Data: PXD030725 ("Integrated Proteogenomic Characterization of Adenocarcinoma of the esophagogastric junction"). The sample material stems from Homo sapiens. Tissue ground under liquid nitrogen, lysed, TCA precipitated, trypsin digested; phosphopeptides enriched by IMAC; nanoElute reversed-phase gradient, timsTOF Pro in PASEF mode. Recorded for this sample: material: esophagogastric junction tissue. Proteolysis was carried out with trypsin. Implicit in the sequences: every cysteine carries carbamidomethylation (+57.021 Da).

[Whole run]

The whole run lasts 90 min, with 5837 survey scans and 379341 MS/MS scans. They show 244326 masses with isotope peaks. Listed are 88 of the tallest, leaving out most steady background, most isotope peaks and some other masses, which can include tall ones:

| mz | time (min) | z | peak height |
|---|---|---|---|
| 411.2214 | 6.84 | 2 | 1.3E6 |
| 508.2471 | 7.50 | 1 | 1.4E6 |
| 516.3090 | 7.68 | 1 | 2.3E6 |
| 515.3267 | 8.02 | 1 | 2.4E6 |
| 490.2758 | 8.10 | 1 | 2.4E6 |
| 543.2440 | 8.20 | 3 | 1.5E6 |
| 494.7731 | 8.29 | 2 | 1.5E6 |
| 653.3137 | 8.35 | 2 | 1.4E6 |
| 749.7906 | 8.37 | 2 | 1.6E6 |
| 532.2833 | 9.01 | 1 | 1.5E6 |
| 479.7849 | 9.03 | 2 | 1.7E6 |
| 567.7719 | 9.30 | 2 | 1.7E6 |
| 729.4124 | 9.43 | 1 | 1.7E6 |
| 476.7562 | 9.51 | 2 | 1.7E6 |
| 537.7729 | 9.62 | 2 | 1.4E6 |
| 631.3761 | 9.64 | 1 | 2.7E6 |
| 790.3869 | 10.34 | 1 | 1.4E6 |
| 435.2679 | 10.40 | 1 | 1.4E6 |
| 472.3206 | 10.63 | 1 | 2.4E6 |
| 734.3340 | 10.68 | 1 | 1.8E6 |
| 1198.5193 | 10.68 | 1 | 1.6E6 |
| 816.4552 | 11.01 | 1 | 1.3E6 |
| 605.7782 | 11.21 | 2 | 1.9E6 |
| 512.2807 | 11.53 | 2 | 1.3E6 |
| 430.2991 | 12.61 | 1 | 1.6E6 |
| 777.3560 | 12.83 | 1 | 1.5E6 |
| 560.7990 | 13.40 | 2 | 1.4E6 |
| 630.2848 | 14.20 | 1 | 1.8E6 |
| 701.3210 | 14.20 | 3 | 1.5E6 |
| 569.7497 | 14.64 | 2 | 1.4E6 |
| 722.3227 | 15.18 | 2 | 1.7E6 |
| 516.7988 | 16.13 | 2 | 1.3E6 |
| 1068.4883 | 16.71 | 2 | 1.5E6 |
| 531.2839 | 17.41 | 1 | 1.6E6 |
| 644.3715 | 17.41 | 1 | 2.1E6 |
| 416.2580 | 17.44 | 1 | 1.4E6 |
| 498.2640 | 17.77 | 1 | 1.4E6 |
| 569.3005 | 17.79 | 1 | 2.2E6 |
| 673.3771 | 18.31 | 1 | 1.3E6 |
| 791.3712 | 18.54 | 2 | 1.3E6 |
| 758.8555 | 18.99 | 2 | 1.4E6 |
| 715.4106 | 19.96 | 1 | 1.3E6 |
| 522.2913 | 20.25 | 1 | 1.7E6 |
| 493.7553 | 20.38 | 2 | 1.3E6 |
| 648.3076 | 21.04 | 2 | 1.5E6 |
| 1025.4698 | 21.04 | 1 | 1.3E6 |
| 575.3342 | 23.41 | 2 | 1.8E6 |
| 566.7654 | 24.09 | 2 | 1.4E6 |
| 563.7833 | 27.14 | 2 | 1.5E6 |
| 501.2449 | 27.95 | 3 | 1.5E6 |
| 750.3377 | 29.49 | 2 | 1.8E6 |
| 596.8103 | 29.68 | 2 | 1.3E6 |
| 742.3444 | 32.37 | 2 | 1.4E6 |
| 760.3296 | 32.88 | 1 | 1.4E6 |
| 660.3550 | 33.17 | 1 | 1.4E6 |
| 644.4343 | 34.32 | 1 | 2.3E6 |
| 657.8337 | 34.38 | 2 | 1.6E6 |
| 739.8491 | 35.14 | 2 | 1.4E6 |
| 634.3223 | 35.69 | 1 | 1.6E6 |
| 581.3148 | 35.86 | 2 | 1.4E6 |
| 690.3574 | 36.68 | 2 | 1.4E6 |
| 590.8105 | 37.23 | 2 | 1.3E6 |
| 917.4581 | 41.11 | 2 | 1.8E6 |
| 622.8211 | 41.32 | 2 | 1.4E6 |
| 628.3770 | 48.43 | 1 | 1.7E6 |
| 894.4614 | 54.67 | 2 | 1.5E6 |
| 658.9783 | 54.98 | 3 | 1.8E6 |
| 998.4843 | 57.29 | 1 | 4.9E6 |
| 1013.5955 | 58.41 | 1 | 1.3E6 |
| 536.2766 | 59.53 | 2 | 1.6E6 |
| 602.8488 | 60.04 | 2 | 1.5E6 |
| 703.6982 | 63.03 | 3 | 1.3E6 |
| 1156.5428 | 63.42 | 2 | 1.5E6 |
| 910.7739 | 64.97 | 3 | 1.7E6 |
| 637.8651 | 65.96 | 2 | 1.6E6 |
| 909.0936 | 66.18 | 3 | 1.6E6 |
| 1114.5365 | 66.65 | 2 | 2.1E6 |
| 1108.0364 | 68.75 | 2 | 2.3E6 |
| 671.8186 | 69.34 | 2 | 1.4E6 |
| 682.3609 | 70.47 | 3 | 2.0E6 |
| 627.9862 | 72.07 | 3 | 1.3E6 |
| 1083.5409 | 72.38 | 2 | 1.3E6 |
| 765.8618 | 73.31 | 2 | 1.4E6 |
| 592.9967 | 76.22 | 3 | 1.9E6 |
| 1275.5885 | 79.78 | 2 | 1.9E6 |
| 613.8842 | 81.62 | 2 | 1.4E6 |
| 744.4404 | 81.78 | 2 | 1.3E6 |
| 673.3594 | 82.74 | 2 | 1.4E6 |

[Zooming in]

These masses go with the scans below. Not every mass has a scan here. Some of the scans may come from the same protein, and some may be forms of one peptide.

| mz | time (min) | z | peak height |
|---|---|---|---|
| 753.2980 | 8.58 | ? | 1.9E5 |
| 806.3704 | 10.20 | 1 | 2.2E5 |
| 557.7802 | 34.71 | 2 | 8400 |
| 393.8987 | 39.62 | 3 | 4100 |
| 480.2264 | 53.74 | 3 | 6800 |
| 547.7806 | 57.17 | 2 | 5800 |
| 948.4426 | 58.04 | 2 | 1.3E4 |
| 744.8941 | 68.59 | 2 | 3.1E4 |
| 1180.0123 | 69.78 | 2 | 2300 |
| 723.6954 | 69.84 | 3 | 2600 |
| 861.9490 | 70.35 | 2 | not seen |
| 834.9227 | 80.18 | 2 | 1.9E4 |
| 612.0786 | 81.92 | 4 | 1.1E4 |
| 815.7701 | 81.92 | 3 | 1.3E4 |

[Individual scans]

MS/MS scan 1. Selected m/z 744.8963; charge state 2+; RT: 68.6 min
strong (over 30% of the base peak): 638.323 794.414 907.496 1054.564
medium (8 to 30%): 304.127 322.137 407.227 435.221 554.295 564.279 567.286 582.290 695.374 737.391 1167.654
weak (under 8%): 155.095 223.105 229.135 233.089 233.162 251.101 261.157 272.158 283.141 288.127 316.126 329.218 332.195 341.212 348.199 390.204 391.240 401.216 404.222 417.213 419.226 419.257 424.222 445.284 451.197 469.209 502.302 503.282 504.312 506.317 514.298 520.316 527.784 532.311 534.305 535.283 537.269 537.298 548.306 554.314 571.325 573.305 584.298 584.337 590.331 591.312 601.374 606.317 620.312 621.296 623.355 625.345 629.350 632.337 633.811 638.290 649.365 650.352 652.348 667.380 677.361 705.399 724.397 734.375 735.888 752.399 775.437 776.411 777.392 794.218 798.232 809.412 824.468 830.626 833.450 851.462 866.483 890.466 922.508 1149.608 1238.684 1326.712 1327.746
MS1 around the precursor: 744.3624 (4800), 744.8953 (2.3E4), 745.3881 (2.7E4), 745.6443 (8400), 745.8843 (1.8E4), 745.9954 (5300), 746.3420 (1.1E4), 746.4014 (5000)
Proposed sequence: YSALFLGVAYGATR
Posterior probability: 0.99
Source protein: ATP synthase F(0) complex subunit e, mitochondrial (ATP5ME, P56385)
Ion assignments: [(223.105, "a2"), (233.089, "b2-H2O"), (233.162, "int. LF-CO"), (251.101, "b2"), (261.157, "int. LF"), (272.158, "int. SAL"), (304.127, "b3-H2O"), (322.137, "b3"), (332.195, "int. ALF"), (404.222, "y4"), (407.227, "a4"), (417.213, "b4-H2O"), (419.226, "int. SALF"), (435.221, "b4"), (527.784, "y10^2"), (554.295, "a5"), (564.279, "b5-H2O"), (567.286, "y5"), (582.290, "b5"), (620.312, "y6-H2O"), (621.296, "y6-NH3"), (638.323, "y6"), (667.380, "a6"), (677.361, "b6-H2O"), (695.374, "b6"), (724.397, "a7"), (735.888, "parent-H2O^2"), (737.391, "y7"), (752.399, "b7"), (777.392, "y8-NH3"), (794.414, "y8"), (833.450, "b8-H2O"), (851.462, "b8"), (890.466, "y9-NH3"), (907.496, "y9"), (922.508, "b9"), (1054.564, "y10"), (1167.654, "y11"), (1238.684, "y12")]

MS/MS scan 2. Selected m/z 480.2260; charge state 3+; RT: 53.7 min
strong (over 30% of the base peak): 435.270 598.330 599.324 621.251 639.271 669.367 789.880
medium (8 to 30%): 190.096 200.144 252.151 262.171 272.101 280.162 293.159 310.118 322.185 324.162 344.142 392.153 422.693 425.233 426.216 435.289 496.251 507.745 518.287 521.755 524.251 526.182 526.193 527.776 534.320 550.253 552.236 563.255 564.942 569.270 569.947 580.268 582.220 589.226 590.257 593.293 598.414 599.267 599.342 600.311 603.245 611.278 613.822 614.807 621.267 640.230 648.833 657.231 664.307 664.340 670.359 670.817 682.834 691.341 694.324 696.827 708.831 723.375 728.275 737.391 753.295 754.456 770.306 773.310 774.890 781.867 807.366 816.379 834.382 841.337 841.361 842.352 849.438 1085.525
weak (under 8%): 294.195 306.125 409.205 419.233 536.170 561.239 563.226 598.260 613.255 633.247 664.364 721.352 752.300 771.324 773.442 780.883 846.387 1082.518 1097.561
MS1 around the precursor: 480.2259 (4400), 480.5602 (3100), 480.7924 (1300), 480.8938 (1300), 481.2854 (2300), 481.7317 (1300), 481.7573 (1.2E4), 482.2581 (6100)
Proposed sequence: IHN(+0.98)GESMAYLFR
Posterior probability: 0.95
Source protein: Phosphoribosyl pyrophosphate synthase-associated protein 1 (PRPSAP1, Q14558)
Ion assignments: [(322.185, "y2"), (435.270, "y3"), (550.253, "b10-H2O^2"), (552.236, "b5"), (598.330, "y4"), (611.278, "a6"), (621.267, "b6-H2O"), (639.271, "b6"), (669.367, "y5"), (752.300, "b7-H2O"), (770.306, "b7"), (841.337, "b8")]

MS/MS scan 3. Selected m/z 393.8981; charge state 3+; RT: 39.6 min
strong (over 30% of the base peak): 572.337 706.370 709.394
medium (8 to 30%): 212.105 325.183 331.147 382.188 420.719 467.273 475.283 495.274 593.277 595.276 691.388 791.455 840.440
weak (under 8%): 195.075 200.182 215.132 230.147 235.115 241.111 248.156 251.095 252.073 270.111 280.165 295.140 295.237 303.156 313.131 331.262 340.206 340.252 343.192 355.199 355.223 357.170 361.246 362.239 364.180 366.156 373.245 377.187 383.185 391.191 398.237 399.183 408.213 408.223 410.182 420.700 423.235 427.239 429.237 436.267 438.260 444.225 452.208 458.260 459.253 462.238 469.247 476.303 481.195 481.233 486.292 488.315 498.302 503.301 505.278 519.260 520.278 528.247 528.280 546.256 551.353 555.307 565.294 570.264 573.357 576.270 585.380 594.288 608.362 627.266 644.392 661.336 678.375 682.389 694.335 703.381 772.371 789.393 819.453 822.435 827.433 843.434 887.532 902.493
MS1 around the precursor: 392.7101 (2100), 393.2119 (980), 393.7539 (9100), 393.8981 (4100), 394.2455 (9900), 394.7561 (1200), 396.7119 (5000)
Proposed sequence: LLLMHPNLTK
Posterior probability: 0.99
Source protein: Transmembrane protein 214 (TMEM214, Q6NUQ4)
Ion assignments: [(230.147, "y2-H2O"), (248.156, "y2"), (325.183, "int. PNL"), (340.252, "b3"), (355.199, "y6^2"), (361.246, "y3"), (366.156, "int. MHP"), (382.188, "int. LMH"), (420.719, "y7^2"), (458.260, "y4-NH3"), (475.283, "y4"), (495.274, "int. LLMH"), (555.307, "y5-NH3"), (572.337, "y5"), (608.362, "b5"), (691.388, "y6-H2O"), (709.394, "y6"), (791.455, "a7"), (819.453, "b7"), (822.435, "y7-H2O"), (840.440, "y7")]

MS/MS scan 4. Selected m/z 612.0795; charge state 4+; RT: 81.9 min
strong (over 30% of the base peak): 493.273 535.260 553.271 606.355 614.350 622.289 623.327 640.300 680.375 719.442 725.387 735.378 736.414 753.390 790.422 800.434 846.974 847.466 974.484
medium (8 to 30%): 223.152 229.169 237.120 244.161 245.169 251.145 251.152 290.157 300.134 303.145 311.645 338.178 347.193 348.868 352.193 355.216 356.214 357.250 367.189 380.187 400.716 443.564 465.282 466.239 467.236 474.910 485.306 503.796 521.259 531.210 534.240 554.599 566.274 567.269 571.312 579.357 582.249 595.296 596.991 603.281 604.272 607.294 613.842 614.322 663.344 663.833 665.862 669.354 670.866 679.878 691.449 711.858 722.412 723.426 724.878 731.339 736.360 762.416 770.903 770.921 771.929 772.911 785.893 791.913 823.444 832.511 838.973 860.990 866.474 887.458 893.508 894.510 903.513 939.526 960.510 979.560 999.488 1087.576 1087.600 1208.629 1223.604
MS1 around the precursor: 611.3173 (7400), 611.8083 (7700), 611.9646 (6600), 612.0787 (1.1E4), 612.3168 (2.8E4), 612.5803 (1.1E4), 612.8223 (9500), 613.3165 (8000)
Proposed sequence: HLSQSSLLLEHLLSSWEQIPK
Posterior probability: 0.99
Source protein: Transmembrane protein 214 (TMEM214, Q6NUQ4)
Ion assignments: [(223.152, "a2"), (244.161, "y2"), (251.152, "b2"), (311.645, "b6-H2O^2"), (338.178, "b3"), (356.214, "int. LLE"), (357.250, "y3"), (400.716, "y6^2"), (466.239, "b4"), (485.306, "y4"), (493.273, "int. LLEH"), (535.260, "b5-H2O"), (553.271, "b5"), (614.322, "b11-H2O^2"), (614.350, "y5"), (622.289, "b6-H2O"), (623.327, "b11^2"), (640.300, "b6"), (669.354, "y11^2"), (670.866, "b12-H2O^2"), (679.878, "b12^2"), (724.878, "y12-H2O^2"), (725.387, "y12-NH3^2"), (735.378, "b7-H2O"), (736.360, "b7-NH3"), (736.414, "b13^2"), (753.390, "b7"), (770.921, "b14-H2O^2"), (790.422, "y13^2"), (800.434, "y6"), (823.444, "b15^2"), (846.974, "y14^2"), (866.474, "b8"), (887.458, "y7"), (894.510, "y15-H2O^2"), (903.513, "y15^2"), (974.484, "y8"), (979.560, "b9"), (1087.576, "y9")]

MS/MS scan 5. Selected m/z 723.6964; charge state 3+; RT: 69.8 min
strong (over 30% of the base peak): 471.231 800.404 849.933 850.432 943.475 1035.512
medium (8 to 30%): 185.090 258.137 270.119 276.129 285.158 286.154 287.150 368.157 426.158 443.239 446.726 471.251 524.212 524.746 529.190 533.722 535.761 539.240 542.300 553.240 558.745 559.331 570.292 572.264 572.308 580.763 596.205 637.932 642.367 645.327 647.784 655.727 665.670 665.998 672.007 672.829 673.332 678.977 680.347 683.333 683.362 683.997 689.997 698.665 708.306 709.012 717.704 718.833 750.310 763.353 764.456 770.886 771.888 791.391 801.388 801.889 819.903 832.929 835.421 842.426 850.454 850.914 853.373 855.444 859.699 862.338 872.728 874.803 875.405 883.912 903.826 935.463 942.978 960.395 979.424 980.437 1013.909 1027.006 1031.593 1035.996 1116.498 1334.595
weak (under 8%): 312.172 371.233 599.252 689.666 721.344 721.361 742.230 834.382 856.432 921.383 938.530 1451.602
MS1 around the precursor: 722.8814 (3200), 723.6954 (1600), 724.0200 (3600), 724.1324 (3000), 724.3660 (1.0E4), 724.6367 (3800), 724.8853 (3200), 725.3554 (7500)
Proposed sequence: VGQWVGTVLLHCCELIER
Posterior probability: 0.90
Source protein: Oxysterol-binding protein-related protein 5 (OSBPL5, Q9H0X9)
Ion assignments: [(285.158, "b3"), (286.154, "y2-H2O"), (443.239, "a4"), (471.231, "b4"), (558.745, "y8^2"), (570.292, "b5"), (717.704, "parent-H2O^3"), (721.361, "y11^2"), (771.888, "y12^2"), (791.391, "y13-H2O^2"), (800.404, "y13^2"), (801.388, "y6-H2O"), (849.933, "y14^2"), (850.432, "y14^2 13C"), (942.978, "y15^2"), (943.475, "y15^2 13C"), (979.424, "y7"), (1027.006, "y17-NH3^2"), (1035.512, "y17^2"), (1116.498, "y8")]

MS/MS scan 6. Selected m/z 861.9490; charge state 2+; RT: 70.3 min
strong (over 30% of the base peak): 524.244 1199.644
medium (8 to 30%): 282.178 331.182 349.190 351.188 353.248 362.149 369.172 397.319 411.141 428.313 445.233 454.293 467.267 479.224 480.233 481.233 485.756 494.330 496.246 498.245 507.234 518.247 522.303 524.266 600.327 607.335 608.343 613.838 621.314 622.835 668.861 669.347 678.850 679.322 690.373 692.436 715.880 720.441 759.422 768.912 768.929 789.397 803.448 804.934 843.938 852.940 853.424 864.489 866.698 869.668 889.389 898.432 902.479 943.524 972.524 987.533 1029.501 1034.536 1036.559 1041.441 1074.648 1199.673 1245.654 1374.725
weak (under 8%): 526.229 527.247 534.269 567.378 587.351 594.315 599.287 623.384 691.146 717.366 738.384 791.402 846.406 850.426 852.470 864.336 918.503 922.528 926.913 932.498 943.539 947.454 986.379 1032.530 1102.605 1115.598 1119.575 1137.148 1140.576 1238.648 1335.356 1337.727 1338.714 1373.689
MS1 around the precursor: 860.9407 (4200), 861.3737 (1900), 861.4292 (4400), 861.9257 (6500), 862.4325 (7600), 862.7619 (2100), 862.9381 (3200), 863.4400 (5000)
Proposed sequence: N(+0.98)ATVHPGLELPLMMAK
Posterior probability: 0.95
Source protein: Phosphoribosyl pyrophosphate synthase-associated protein 1 (PRPSAP1, Q14558)
Ion assignments: [(331.182, "y3-H2O"), (349.190, "y3"), (369.172, "b4-H2O"), (480.233, "y4"), (524.244, "b5"), (600.327, "y11^2"), (668.861, "y12^2"), (678.850, "b13-H2O^2"), (690.373, "y6"), (768.912, "y14^2"), (791.402, "b8"), (803.448, "y7"), (852.940, "parent-H2O^2"), (853.424, "parent-NH3^2"), (932.498, "y8"), (1102.605, "y10"), (1199.644, "y11"), (1374.725, "b13")]

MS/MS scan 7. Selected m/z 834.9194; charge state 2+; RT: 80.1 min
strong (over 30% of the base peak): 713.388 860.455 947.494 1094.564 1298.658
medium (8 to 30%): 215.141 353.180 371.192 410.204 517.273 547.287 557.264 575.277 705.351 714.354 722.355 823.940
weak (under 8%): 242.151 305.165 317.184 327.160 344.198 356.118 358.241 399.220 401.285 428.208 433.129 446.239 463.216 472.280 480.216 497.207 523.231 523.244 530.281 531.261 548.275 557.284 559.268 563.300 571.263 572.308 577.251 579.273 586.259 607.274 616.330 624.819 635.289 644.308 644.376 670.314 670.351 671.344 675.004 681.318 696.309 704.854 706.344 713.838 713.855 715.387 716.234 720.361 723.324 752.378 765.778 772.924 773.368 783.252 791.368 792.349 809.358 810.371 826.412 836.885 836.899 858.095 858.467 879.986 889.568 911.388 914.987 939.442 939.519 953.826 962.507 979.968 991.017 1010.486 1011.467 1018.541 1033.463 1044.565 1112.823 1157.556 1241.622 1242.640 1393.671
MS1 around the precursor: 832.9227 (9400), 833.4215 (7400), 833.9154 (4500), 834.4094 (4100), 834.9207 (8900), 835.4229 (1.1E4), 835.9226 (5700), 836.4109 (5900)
Proposed sequence: EIQGFFSFPVDNLR
Posterior probability: 0.99
Source protein: Phosphoribosyl pyrophosphate synthase-associated protein 1 (PRPSAP1, Q14558)
Ion assignments: [(215.141, "a2"), (353.180, "b3-H2O"), (371.192, "b3"), (410.204, "b4-H2O"), (428.208, "b4"), (446.239, "int. IQGF"), (517.273, "y4"), (547.287, "a5"), (557.264, "b5-H2O"), (575.277, "b5"), (616.330, "y5"), (704.854, "y12-H2O^2"), (705.351, "y12-NH3^2"), (713.388, "y6"), (713.855, "y12^2"), (722.355, "b6"), (791.368, "b7-H2O"), (792.349, "b7-NH3"), (826.412, "parent-NH3^2"), (860.455, "y7"), (939.442, "b8-NH3"), (947.494, "y8"), (1094.564, "y9"), (1241.622, "y10"), (1298.658, "y11")]

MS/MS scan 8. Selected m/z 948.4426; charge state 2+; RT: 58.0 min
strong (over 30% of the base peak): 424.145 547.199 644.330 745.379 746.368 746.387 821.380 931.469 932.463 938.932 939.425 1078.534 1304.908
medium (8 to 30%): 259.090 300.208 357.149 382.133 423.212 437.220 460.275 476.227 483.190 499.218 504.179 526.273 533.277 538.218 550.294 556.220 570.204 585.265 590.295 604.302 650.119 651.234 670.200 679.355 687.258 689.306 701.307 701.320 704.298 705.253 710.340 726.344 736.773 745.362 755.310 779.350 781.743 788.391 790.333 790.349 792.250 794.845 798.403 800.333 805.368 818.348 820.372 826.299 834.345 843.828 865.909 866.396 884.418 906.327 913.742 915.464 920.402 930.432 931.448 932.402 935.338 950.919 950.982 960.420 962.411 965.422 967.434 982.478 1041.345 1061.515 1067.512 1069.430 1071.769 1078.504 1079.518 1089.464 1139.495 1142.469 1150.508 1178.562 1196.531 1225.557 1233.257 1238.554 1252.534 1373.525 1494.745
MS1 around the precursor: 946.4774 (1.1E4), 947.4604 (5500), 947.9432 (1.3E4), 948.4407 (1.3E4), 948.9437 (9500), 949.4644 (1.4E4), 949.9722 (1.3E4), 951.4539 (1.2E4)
Proposed sequence: EEGSGSSALFWTPSGEVR
Posterior probability: 0.90
Source protein: Oxysterol-binding protein-related protein 5 (OSBPL5, Q9H0X9)
Ion assignments: [(259.090, "b2"), (547.199, "b6"), (644.330, "y6"), (687.258, "b8-H2O"), (705.253, "b8"), (710.340, "y13-NH3^2"), (745.379, "y7"), (790.349, "a9"), (800.333, "b9-H2O"), (818.348, "b9"), (931.469, "y8"), (939.425, "parent-H2O^2"), (965.422, "b10"), (1061.515, "y9-NH3"), (1078.534, "y9"), (1252.534, "b12")]

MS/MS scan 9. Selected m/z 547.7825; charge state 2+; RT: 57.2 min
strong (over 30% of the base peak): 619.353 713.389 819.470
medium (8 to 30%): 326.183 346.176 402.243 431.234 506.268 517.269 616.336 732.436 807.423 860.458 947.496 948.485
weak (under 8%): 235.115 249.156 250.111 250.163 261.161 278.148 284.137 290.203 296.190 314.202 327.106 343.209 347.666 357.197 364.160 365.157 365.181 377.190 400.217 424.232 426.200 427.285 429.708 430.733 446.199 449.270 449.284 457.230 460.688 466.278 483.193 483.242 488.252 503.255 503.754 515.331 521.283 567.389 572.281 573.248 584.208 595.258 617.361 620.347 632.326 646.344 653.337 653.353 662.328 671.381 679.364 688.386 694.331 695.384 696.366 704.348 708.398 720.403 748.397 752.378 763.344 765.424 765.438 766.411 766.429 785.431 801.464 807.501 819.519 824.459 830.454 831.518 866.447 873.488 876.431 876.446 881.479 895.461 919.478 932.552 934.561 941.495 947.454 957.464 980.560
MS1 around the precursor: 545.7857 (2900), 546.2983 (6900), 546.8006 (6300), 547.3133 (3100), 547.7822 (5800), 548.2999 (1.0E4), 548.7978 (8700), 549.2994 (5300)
Compared with scan 7, the neutral mass is about 574.27 Da lighter. The peaks in common include scan 7's y4, y5, y6, y7 and y8.
Proposed sequence: FSFPVDNLR
Posterior probability: 0.99
Source protein: Phosphoribosyl pyrophosphate synthase-associated protein 1 (PRPSAP1, Q14558)
Ion assignments: [(357.197, "y6^2"), (364.160, "b3-H2O"), (402.243, "y3"), (430.733, "y7^2"), (517.269, "y4"), (616.336, "y5"), (695.384, "y6-H2O"), (696.366, "y6-NH3"), (713.389, "y6"), (860.458, "y7"), (947.496, "y8")]

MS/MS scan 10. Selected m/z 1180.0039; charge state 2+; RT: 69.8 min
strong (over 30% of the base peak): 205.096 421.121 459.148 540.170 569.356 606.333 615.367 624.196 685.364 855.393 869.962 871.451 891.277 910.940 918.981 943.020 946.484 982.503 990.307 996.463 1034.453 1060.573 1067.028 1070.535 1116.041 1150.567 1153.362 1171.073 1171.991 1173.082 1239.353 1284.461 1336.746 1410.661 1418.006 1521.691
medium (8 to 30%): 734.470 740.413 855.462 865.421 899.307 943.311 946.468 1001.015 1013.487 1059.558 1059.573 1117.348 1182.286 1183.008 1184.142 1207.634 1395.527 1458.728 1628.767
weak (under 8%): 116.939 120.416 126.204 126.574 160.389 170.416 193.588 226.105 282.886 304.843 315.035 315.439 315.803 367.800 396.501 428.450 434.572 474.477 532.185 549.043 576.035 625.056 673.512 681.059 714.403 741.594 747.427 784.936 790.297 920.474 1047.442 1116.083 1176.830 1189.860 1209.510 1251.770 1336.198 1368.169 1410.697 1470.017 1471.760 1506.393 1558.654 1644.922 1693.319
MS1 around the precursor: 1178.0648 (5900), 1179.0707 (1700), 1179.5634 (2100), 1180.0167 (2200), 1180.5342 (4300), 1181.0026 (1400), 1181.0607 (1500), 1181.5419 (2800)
Proposed sequence: EYDCYGDSYFIDTDLNQLK
Posterior probability: 0.90
Source protein: DNA ligase 4 (LIG4, P49917)
Ion assignments: [(685.364, "y11^2"), (946.484, "y8"), (990.307, "b8"), (1059.573, "y9"), (1153.362, "b9"), (1395.527, "b11-H2O"), (1628.767, "y14")]

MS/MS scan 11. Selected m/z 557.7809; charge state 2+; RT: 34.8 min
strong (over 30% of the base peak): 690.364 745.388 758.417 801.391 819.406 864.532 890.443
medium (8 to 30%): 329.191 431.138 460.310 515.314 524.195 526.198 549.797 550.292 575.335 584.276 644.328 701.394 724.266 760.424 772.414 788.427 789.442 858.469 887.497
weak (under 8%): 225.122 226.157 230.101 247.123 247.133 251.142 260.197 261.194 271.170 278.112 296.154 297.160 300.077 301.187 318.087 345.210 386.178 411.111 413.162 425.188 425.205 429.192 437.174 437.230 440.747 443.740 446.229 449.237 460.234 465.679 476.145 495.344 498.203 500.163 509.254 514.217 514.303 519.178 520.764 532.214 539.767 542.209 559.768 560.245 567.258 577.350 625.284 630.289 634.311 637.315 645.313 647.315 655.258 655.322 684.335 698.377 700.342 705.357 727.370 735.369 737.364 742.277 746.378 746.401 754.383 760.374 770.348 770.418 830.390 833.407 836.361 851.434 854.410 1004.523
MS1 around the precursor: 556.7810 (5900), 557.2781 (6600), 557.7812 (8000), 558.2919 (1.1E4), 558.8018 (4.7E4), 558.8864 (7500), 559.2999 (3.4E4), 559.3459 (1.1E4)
Proposed sequence: (-18.01)-ELAEDDSILK
Posterior probability: 0.70
Source protein: ATP synthase F(0) complex subunit e, mitochondrial (ATP5ME, P56385), if the peptide is right
Ion assignments: [(225.122, "b2"), (260.197, "y2"), (425.205, "b4"), (431.138, "int. AEDD"), (460.310, "y4"), (575.335, "y5"), (655.258, "b6"), (690.364, "y6"), (724.266, "b7-H2O"), (742.277, "b7"), (801.391, "y7-H2O"), (819.406, "y7"), (890.443, "y8")]

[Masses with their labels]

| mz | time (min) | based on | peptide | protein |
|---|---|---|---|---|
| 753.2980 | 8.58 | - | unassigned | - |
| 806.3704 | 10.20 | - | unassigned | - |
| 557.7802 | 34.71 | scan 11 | (-18.01)-ELAEDDSILK (uncertain) | ATP5ME, if the peptide is right |
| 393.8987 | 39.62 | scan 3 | LLLMHPNLTK | TMEM214 |
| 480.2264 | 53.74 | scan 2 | IHN(+0.98)GESMAYLFR | PRPSAP1 |
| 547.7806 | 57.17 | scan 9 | FSFPVDNLR | PRPSAP1 |
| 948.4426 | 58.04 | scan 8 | EEGSGSSALFWTPSGEVR | OSBPL5 |
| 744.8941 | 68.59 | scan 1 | YSALFLGVAYGATR | ATP5ME |
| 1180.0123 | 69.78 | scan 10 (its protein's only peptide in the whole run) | EYDCYGDSYFIDTDLNQLK | LIG4 (rests on one peptide) |
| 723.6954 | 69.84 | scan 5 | VGQWVGTVLLHCCELIER | OSBPL5 |
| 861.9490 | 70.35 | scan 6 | N(+0.98)ATVHPGLELPLMMAK | PRPSAP1 |
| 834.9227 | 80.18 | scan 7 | EIQGFFSFPVDNLR | PRPSAP1 |
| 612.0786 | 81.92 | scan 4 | HLSQSSLLLEHLLSSWEQIPK | TMEM214 |
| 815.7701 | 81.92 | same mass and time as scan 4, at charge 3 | HLSQSSLLLEHLLSSWEQIPK | TMEM214 |

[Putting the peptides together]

- Scans 2, 6, 7 and 9: 4 peptides of Phosphoribosyl pyrophosphate synthase-associated protein 1 (PRPSAP1, Q14558). These scans cover residues 139-152, 221-236 and 339-350 of its 356 residues.
- Scans 3 and 4: 2 peptides of Transmembrane protein 214 (TMEM214, Q6NUQ4). These scans cover residues 301-310 and 410-430 of its 689 residues.
- Scans 5 and 8: 2 peptides of Oxysterol-binding protein-related protein 5 (OSBPL5, Q9H0X9). These scans cover residues 162-179 and 611-628 of its 879 residues.